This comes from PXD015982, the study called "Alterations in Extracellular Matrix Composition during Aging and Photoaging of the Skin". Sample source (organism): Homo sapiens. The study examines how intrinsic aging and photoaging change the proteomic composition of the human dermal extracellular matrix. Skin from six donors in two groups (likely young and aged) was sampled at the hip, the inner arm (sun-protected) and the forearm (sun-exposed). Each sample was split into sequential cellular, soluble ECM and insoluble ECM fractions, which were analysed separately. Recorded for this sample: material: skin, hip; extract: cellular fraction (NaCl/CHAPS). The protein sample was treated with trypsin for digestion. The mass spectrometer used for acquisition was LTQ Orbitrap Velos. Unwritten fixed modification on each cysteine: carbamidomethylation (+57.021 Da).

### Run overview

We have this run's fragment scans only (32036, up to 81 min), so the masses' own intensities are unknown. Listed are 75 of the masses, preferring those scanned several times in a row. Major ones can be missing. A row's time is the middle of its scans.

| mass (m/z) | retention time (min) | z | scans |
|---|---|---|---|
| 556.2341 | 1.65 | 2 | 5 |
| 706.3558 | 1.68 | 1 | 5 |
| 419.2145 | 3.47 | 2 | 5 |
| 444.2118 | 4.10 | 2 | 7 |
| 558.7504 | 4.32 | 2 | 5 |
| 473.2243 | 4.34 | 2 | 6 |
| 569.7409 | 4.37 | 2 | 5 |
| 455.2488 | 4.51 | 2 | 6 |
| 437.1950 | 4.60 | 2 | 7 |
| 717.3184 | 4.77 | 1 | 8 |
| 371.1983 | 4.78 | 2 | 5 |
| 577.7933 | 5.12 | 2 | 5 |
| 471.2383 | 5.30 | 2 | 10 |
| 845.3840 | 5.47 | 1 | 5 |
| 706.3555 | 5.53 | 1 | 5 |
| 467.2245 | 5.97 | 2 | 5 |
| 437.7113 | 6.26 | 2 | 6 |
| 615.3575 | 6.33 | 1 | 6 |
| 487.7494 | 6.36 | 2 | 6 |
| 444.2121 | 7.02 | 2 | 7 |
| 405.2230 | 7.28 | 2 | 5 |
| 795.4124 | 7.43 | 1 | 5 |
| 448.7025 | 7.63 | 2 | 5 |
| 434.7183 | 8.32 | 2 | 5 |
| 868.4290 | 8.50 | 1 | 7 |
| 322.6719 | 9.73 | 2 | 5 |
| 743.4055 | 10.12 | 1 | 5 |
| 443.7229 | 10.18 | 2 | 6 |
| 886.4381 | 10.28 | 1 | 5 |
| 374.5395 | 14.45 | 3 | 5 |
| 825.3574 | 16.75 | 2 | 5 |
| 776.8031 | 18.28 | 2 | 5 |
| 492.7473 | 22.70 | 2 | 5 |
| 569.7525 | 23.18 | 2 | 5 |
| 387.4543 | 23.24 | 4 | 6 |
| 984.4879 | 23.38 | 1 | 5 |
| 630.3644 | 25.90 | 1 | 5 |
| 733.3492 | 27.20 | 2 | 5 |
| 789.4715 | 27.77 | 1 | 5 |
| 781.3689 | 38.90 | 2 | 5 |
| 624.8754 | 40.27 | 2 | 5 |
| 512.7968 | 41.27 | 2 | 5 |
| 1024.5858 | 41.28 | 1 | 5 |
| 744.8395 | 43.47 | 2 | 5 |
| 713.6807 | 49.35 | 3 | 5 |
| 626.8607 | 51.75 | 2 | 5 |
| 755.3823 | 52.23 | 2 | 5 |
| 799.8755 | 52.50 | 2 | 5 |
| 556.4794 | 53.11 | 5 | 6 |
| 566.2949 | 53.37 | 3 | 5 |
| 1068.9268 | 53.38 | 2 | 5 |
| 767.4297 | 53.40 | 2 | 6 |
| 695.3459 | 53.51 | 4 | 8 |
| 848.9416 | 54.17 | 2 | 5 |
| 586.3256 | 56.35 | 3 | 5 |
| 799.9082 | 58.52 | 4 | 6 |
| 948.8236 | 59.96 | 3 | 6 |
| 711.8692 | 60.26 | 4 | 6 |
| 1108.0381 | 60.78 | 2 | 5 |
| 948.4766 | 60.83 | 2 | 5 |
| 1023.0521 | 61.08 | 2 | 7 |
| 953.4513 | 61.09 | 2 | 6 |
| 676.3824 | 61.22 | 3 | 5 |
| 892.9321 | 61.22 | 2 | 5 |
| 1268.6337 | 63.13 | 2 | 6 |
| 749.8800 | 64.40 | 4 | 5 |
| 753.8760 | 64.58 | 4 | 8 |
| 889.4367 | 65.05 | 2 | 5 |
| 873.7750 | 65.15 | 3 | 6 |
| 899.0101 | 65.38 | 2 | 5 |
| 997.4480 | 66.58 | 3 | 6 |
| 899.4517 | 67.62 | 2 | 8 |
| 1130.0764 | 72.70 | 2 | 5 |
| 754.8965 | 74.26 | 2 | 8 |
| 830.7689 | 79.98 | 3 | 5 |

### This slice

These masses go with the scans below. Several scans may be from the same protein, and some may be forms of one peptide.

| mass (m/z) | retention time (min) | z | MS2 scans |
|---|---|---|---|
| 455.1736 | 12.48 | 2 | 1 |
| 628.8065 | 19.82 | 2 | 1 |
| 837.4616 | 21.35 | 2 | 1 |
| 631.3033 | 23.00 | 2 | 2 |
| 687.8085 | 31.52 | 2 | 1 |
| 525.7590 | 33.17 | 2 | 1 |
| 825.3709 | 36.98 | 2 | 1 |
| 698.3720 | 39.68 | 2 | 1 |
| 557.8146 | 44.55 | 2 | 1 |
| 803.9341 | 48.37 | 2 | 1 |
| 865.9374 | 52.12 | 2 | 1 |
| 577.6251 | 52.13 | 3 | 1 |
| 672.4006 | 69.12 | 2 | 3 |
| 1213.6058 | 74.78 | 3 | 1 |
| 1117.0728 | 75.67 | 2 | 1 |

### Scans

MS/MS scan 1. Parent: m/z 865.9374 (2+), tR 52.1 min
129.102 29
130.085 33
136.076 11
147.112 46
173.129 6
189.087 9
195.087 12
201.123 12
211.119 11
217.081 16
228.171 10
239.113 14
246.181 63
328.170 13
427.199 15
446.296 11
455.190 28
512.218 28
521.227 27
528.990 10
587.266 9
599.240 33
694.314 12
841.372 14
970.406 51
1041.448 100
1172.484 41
Call: SETHGSLEEAMLTVVK [99%]
From: Annexin A8 (ANXA8, P13928) (or a close relative)
Peak annotations: y1 (147.112), y2 (246.181), y4 (446.296), b2 (217.081), b4 (455.190), b6 (599.240), b8 (841.372), b9 (970.406), b10 (1041.448), b10²⁺ (521.227), b11 (1172.484), y1-H2O (129.102), y1-NH3 (130.085), y2-H2O (228.171), b7-H2O (694.314), a2 (189.087), int(SL-CO) (173.129), int(HG) (195.087), int(SL) (201.123), int(TH-CO) (211.119), int(TH) (239.113)

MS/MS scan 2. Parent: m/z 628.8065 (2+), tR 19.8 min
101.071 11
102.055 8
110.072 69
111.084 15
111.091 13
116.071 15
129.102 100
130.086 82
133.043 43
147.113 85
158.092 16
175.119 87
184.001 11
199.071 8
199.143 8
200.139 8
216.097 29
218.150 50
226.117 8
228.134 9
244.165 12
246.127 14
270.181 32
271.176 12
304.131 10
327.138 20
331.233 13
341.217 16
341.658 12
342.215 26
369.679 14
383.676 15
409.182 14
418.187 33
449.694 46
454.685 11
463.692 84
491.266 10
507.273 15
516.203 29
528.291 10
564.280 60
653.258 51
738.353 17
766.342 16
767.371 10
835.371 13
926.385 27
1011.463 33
Call: EDDRHLCLAK [99%]
From: Olfactomedin-like protein 3 (OLFML3, Q9NRN5)
Peak annotations: y1 (147.113), y2 (218.150), y3 (331.233), y4 (491.266), y9²⁺ (564.280), b4 (516.203), b5 (653.258), b5²⁺ (327.138), b6 (766.342), b6²⁺ (383.676), b7 (926.385), b7²⁺ (463.692), y1-H2O (129.102), y1-NH3 (130.086), y2-H2O (200.139), b7-H2O²⁺ (454.685), a1 (102.055), a6 (738.353), H immonium (110.072), C(cam) immonium (133.043)

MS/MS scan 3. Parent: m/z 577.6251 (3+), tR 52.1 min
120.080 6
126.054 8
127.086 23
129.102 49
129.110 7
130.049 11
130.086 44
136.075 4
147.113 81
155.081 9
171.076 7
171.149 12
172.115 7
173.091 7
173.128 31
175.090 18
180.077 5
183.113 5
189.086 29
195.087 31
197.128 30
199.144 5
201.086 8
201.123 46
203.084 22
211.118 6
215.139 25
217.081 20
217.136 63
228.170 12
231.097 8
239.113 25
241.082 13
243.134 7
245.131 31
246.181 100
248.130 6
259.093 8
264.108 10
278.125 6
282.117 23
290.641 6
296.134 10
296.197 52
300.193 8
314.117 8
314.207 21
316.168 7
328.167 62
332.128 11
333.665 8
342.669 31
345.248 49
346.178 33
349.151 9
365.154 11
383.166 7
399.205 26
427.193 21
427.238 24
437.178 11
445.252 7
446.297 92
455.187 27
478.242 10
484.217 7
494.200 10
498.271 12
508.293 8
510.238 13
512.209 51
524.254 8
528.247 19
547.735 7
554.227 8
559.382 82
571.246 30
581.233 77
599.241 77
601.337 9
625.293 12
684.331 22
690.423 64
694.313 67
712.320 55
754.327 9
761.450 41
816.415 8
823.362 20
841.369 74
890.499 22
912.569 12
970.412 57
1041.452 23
Same neutral mass as scan 1, at another charge and at about the same time. Recurring here: scan 1's b4, b6, b8, b9, b10, y1, y2 and y4.
Call: SETHGSLEEAMLTVVK [99%]
From: Annexin A8 (ANXA8, P13928) (or a close relative)
Peak annotations: y1 (147.113), y2 (246.181), y3 (345.248), y3²⁺ (173.128), y4 (446.297), y5 (559.382), y6 (690.423), y7 (761.450), y8 (890.499), b2 (217.081), b4 (455.187), b5 (512.209), b6 (599.241), b7 (712.320), b8 (841.369), b9 (970.412), b10 (1041.452), y1-H2O (129.102), y1-NH3 (130.086), y2-H2O (228.170), y4-NH3²⁺ (215.139), y11-H2O²⁺ (601.337), b4-H2O (437.178), b5-H2O (494.200), b6-H2O (581.233), b7-H2O (694.313), b8-H2O (823.362), a2 (189.086), a4 (427.193), a5 (484.217), a6 (571.246), a7 (684.331), int(VV-CO) (171.149), int(EA-CO) (173.091), int(AM-CO) (175.090), int(SL-H2O) (183.113), int(HG) (195.087), int(VV) (199.144), int(EA) (201.086), int(SL) (201.123), int(AM) (203.084), int(TH-CO) (211.118), int(ML-CO) (217.136), int(ET) (231.097), int(TH) (239.113), int(EE-H2O) (241.082), int(LE) (243.134), int(ML) (245.131), int(EE) (259.093), int(HGS-H2O) (264.108), int(THG-H2O) (278.125), int(HGS) (282.117), int(THG) (296.134), int(LTV-H2O) (296.197), int(TVV) (300.193), int(EAM-H2O) (314.117), int(LTV) (314.207), int(AML) (316.168), int(MLT-H2O) (328.167), int(EAM) (332.128), int(MLT) (346.178), int(THGS) (383.166)

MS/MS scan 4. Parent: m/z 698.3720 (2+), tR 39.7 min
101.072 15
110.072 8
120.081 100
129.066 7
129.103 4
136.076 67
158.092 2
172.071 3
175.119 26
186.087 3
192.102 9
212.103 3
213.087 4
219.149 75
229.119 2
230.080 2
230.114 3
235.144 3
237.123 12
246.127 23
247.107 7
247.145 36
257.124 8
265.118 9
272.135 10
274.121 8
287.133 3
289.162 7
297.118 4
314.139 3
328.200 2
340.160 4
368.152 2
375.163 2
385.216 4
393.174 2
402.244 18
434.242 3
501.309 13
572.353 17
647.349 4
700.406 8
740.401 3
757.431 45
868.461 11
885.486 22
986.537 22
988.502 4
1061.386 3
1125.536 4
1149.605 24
Call: FVYTQGQAVLNR [99%]
From: Aminopeptidase B (RNPEP, Q9H4A4)
Peak annotations: y1 (175.119), y2 (289.162), y3 (402.244), y4 (501.309), y5 (572.353), y6 (700.406), y7 (757.431), y8 (885.486), y9 (986.537), y10 (1149.605), b2 (247.145), y1-NH3 (158.092), y2-NH3 (272.135), y3-NH3 (385.216), y7-NH3 (740.401), y8-NH3 (868.461), a2 (219.149), int(QG) (186.087), int(TQ-H2O) (212.103), int(TQ) (230.114), int(YT-CO) (237.123), int(YT-H2O) (247.107), int(GQA) (257.124), int(YT) (265.118), int(TQG) (287.133), int(YTQ-H2O) (375.163), int(YTQ) (393.174), Q immonium (101.072), F immonium (120.081), Y immonium (136.076)

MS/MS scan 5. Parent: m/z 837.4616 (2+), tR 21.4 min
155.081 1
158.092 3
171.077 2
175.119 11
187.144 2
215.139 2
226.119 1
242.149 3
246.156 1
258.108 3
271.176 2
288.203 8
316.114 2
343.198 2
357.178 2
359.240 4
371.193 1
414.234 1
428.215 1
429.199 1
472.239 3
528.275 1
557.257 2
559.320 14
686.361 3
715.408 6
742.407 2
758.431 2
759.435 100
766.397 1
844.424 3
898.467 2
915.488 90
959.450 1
Call: QLEMSAEAERLKLR [25%] / GAPVSVYQLVVKEER [10%]
More than one sequence is compatible with the scan.
Peak annotations (first sequence): y1 (175.119), y2 (288.203), b2 (242.149), b3 (371.193), y1-NH3 (158.092), y2-NH3 (271.176), a3 (343.198)

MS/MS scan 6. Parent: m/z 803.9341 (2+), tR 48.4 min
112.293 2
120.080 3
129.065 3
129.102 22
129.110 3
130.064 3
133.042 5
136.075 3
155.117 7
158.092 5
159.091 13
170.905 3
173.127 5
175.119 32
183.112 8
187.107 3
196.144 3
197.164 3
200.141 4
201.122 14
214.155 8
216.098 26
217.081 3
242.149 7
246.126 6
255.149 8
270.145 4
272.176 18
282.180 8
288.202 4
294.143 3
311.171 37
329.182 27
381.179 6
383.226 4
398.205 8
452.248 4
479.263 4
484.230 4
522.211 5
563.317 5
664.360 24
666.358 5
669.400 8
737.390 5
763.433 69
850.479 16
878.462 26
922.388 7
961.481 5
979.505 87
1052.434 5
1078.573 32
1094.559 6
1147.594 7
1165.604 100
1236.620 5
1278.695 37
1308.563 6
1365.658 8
Call: LSQLSVTDVTTSSLR [99%]
From: Tenascin-X (TNXB, P22105) (or a close relative)
Peak annotations: y1 (175.119), y2 (288.202), y5 (563.317), y6 (664.360), y7 (763.433), y8 (878.462), y9 (979.505), y10 (1078.573), y11 (1165.604), y12 (1278.695), b2 (201.122), b3 (329.182), y1-NH3 (158.092), y11-H2O (1147.594), b2-H2O (183.112), b3-H2O (311.171), a2 (173.127), int(SV) (187.107), int(QL-CO) (214.155), int(SQ) (216.098), int(TD) (217.081), int(QL) (242.149)

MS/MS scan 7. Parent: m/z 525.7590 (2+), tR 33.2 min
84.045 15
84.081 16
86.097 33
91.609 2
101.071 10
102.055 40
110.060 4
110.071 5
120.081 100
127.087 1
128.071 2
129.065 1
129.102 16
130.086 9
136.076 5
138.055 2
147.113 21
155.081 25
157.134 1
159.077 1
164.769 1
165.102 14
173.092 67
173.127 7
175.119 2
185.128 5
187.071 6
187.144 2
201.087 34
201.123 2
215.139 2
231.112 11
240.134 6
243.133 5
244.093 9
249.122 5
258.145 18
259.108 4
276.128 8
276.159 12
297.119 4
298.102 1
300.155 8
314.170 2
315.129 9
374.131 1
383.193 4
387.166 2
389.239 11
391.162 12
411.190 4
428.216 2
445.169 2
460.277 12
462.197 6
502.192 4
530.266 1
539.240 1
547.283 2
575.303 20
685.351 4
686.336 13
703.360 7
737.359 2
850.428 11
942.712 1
Call: AEFQDALEK [99%]
From: Complement C4-A (C4A, P0C0L4) (or a close relative)
Peak annotations: y1 (147.113), y3 (389.239), y4 (460.277), y5 (575.303), y6 (703.360), y7 (850.428), b2 (201.087), y1-H2O (129.102), y1-NH3 (130.086), y2-H2O (258.145), y6-H2O (685.351), y6-NH3 (686.336), a2 (173.092), int(AL-CO) (157.134), int(DA-CO) (159.077), int(AL) (185.128), int(DA) (187.071), int(LE-CO) (215.139), int(LE) (243.133), int(QD) (244.093), int(DAL) (300.155), int(ALE) (314.170), int(QDA) (315.129), int(FQD) (391.162), int(QDAL) (428.216), int(FQDA) (462.197), E-H2O immonium (84.045), K-NH3 immonium (84.081), L/I immonium (86.097), Q immonium (101.071), E immonium (102.055), F immonium (120.081)

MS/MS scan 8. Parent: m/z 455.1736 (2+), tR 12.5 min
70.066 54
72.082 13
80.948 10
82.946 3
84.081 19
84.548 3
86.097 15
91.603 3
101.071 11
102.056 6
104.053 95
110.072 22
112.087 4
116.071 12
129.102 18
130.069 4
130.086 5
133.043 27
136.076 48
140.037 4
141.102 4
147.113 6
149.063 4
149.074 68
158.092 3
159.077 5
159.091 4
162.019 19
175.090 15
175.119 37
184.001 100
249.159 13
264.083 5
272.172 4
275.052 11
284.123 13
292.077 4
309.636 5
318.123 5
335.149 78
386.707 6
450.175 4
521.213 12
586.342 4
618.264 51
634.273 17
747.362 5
Call: MCPADCR [99%]
From: Tenascin-X (TNXB, P22105)
Peak annotations: y1 (175.119), y2 (335.149), y3 (450.175), y4 (521.213), y5 (618.264), y5²⁺ (309.636), b2 (292.077), y1-NH3 (158.092), y2-NH3 (318.123), a2 (264.083), int(PAD) (284.123), P immonium (70.066), M immonium (104.053), R-NH3 immonium (112.087), C(cam) immonium (133.043)

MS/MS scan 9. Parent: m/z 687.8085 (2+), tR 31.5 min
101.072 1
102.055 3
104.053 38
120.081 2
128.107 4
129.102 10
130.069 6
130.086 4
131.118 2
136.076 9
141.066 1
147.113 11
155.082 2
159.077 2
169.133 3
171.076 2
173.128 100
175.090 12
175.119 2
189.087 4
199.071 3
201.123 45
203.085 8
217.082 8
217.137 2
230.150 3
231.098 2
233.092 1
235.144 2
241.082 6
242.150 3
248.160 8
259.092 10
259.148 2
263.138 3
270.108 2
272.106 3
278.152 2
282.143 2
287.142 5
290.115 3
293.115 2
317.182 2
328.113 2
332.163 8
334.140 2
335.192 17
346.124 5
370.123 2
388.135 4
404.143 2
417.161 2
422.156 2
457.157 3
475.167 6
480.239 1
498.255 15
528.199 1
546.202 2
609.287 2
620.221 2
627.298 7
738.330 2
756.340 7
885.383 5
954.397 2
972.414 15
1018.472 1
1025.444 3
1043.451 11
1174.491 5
Call: SLMASEEEYSTK [99%]
From: Isoform 2 of Tropomyosin beta chain (TPM2, P07951-2) (or a close relative)
Peak annotations: y1 (147.113), y2 (248.160), y3 (335.192), y4 (498.255), y5 (627.298), y6 (756.340), y7 (885.383), y8 (972.414), y9 (1043.451), y10 (1174.491), b2 (201.123), b3 (332.163), y1-H2O (129.102), y1-NH3 (130.086), y2-H2O (230.150), y3-H2O (317.182), y5-H2O (609.287), y6-H2O (738.330), y8-H2O (954.397), y9-H2O (1025.444), a2 (173.128), int(AS-H2O) (141.066), int(AS) (159.077), int(ST-H2O) (171.076), int(MA-CO) (175.090), int(ST) (189.087), int(SE-H2O) (199.071), int(MA) (203.085), int(SE) (217.082), int(EE-CO) (231.098), int(EE-H2O) (241.082), int(EE) (259.092), int(MAS-H2O) (272.106), int(MAS) (290.115), int(EY) (293.115), int(SEE-H2O) (328.113), int(SEE) (346.124), int(EEE-H2O) (370.123), int(EEE) (388.135), int(EEY-H2O) (404.143), int(ASEE) (417.161), int(EEY) (422.156), int(SEEE) (475.167), E immonium (102.055), M immonium (104.053), Y immonium (136.076)

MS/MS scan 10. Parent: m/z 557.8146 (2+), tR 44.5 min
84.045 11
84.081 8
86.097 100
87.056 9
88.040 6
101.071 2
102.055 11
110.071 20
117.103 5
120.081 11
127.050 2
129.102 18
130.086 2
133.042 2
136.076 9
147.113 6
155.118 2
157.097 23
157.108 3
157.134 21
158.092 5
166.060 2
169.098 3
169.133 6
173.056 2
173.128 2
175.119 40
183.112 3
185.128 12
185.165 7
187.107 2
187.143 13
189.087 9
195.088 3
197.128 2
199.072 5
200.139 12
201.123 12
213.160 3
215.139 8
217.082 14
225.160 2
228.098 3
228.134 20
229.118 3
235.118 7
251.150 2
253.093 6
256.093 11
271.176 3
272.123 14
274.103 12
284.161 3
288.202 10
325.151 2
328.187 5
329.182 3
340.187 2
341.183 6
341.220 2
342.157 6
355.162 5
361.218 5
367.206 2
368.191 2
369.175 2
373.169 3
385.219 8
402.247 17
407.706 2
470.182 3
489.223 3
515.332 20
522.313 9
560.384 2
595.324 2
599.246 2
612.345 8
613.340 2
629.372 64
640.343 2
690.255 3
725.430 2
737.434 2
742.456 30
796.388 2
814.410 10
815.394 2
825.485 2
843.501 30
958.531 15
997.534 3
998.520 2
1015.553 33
Call: VGDTLNLNLR [99%]
From: Complement C4-A (C4A, P0C0L4) (or a close relative)
Peak annotations: y1 (175.119), y2 (288.202), y3 (402.247), y4 (515.332), y5 (629.372), y6 (742.456), y7 (843.501), y8 (958.531), y9 (1015.553), b2 (157.097), b3 (272.123), b4 (373.169), y1-H2O (157.108), y1-NH3 (158.092), y2-NH3 (271.176), y3-NH3 (385.219), y5-NH3 (612.345), y6-NH3 (725.430), y9-H2O (997.534), y9-NH3 (998.520), b4-H2O (355.162), a2 (129.102), int(GD) (173.056), int(TL-CO) (187.143), int(DT-CO) (189.087), int(TL-H2O) (197.128), int(DT-H2O) (199.072), int(LN-CO) (200.139), int(TL) (215.139), int(DT) (217.082), int(LN) (228.134), int(GDT-H2O) (256.093), int(GDT) (274.103), int(TLN) (329.182), int(LNL) (341.220), L/I immonium (86.097), N immonium (87.056), D immonium (88.040)

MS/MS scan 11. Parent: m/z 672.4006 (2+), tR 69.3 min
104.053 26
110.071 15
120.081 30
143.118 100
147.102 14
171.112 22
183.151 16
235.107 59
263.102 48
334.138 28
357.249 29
Call: DFALLSLQVPLK [90%]
From: Complement C4-A (C4A, P0C0L4) (or a close relative)
Peak annotations: y3 (357.249), b2 (263.102), b3 (334.138), a2 (235.107), F immonium (120.081)

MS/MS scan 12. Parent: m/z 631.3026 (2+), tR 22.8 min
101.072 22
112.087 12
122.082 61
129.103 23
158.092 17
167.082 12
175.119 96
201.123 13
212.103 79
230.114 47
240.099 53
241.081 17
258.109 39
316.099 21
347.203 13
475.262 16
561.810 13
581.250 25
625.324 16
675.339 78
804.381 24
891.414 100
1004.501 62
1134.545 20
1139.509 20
Call: QELSEAEQATR [99%]
From: Complement C3 (C3, P01024)
Peak annotations: y1 (175.119), y3 (347.203), y4 (475.262), y6 (675.339), y7 (804.381), y8 (891.414), y9 (1004.501), b2 (258.109), y1-NH3 (158.092), b2-H2O (240.099), b2-NH3 (241.081), a1 (101.072), a2 (230.114), int(LS) (201.123), R-NH3 immonium (112.087)

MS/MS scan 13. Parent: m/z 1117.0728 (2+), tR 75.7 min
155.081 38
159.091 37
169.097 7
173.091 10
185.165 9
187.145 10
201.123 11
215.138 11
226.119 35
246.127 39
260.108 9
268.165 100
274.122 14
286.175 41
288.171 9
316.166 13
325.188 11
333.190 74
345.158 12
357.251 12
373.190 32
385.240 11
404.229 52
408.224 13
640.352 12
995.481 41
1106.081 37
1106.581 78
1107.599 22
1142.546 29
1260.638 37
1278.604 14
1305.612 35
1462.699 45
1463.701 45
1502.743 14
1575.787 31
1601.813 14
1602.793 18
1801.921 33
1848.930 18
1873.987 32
Call: ATLVCLISDFYPGAVTVAWK, carrying a sodium ion in place of a proton (+21.982 Da) at an undetermined site [90%]
From: Immunoglobulin lambda-1 light chain (P0DOX8) (or a close relative)
Peak annotations: y2 (333.190), y3 (404.229), y13 (1462.699), y14 (1575.787), b2 (173.091), b3 (286.175), b4 (385.240), b9 (995.481), b10 (1142.546), b11 (1305.612), y2-NH3 (316.166), b2-H2O (155.081), b3-H2O (268.165), b6-H2O (640.352), a4 (357.251), int(TL-CO) (187.145), int(IS) (201.123), int(TL) (215.138), int(PGA) (226.119), int(CL-CO) (246.127), int(VC) (260.108), int(CL) (274.122), int(PGAV) (325.188), int(LVC) (373.190), W immonium (159.091), y13 isotope (1463.701)

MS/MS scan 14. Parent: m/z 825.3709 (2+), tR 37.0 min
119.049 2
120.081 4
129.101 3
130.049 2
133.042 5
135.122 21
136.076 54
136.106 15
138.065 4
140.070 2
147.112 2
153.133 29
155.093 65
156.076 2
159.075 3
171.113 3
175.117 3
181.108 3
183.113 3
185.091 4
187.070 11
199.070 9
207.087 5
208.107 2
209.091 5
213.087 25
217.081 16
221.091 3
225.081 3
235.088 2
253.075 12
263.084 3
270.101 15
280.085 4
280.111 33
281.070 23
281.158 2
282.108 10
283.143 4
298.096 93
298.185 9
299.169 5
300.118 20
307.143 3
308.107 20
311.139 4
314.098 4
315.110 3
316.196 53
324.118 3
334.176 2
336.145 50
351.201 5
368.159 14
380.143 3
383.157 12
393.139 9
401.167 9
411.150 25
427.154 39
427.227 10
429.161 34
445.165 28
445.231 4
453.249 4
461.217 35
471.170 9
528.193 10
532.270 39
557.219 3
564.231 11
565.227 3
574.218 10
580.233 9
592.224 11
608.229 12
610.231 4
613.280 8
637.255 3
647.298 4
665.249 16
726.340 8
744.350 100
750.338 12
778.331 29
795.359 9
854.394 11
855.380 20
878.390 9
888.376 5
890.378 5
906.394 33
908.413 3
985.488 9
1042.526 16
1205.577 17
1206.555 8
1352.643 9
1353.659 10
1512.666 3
Call: HCFYGLQPDSEYK[+6.0201] [99%]
From: Collagen alpha-1(XIV) chain (COL14A1, Q05707)
Peak annotations: y1 (153.133), y2 (316.196), y4 (532.270), y5 (647.298), y6 (744.350), y8 (985.488), y10 (1205.577), y11 (1352.643), y12 (1512.666), b2 (298.096), b3 (445.165), b4 (608.229), b5 (665.249), b6 (778.331), b7 (906.394), y1-H2O (135.122), y1-NH3 (136.106), y2-H2O (298.185), y2-NH3 (299.169), y3-H2O (427.227), y6-H2O (726.340), y7-H2O (854.394), y7-NH3 (855.380), b2-H2O (280.085), b3-H2O (427.154), b7-H2O (888.376), a2 (270.101), a4 (580.233), a5 (637.255), a6 (750.338), int(GL) (171.113), int(PD-CO) (185.091), int(SE-H2O) (199.070), int(PD) (213.087), int(SE) (217.081), int(YG) (221.091), int(CF-CO) (280.111), int(PDS-H2O) (282.108), int(FY-CO) (283.143), int(PDS) (300.118), int(CF) (308.107), int(FY) (311.139), int(YGL) (334.176), int(FYG) (368.159), int(SEY) (380.143), int(PDSE) (429.161), int(CFY) (471.170), int(CFYG) (528.193), int(PDSEY) (592.224), F immonium (120.081), C(cam) immonium (133.042), Y immonium (136.076)

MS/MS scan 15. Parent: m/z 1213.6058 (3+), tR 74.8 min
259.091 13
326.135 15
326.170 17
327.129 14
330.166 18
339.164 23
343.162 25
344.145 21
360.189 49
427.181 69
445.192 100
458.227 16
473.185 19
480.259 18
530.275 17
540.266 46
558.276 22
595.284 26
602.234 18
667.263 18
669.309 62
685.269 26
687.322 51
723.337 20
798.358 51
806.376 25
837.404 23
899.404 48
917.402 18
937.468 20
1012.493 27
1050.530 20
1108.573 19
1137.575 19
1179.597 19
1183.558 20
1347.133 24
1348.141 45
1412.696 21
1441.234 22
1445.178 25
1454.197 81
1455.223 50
Call: TIDDLEETLASAKEENVEIHQTLDQTLLELNN [90%]
From: Isoform 2 of Tropomyosin beta chain (TPM2, P07951-2) (or a close relative)
Peak annotations: y3 (360.189), b3 (330.166), b4 (445.192), b5 (558.276), b6 (687.322), b8 (917.402), b21²⁺ (1183.558), b24²⁺ (1348.141), y3-NH3 (343.162), b4-H2O (427.181), b5-H2O (540.266), b6-H2O (669.309), b7-H2O (798.358), b8-H2O (899.404), b9-H2O (1012.493), b26-NH3²⁺ (1454.197), int(EE) (259.091), int(IDD) (344.145), int(AKEE) (458.227), int(DDLE) (473.185), int(IHQT) (480.259)

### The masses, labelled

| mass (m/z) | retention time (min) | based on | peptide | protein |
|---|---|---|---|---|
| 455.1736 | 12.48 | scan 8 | MCPADCR | TNXB |
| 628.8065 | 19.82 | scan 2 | EDDRHLCLAK | OLFML3 |
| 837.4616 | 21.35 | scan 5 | QLEMSAEAERLKLR (only a guess) | - |
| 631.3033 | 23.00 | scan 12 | QELSEAEQATR | C3 |
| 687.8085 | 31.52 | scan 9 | SLMASEEEYSTK | TPM2 (or a close relative) |
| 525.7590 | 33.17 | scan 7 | AEFQDALEK | C4A (or a close relative) |
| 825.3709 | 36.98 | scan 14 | HCFYGLQPDSEYK[+6.0201] | COL14A1 |
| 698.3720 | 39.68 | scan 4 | FVYTQGQAVLNR | RNPEP |
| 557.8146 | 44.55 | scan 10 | VGDTLNLNLR | C4A (or a close relative) |
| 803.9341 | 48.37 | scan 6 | LSQLSVTDVTTSSLR | TNXB (or a close relative) |
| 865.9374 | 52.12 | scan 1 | SETHGSLEEAMLTVVK | ANXA8 (or a close relative) |
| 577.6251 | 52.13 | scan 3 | SETHGSLEEAMLTVVK | ANXA8 (or a close relative) |
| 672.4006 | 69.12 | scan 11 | DFALLSLQVPLK | C4A (or a close relative) |
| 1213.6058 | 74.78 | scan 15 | TIDDLEETLASAKEENVEIHQTLDQTLLELNN | TPM2 (or a close relative) |
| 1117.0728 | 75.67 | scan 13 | ATLVCLISDFYPGAVTVAWK plus a sodium ion in place of a proton (+21.982 Da), site not determined | Immunoglobulin lambda-1 light chain (P0DOX8) (or a close relative) |

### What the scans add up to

- Scans 6 and 8: 2 peptides of Tenascin-X (TNXB, P22105). These scans cover residues 651-657 and 3658-3672 of its 4244 residues. 1 of the peptides could also come from a close relative.
- Scans 7, 10 and 11: 3 peptides of Complement C4-A (C4A, P0C0L4). These scans cover residues 81-92, 317-325 and 485-494 of its 1744 residues. Each could also come from a close relative.
- Scans 9 and 15: 2 peptides of Isoform 2 of Tropomyosin beta chain (TPM2, P07951-2). These scans cover residues 206-217 and 252-283 of its 284 residues. Each could also come from a close relative.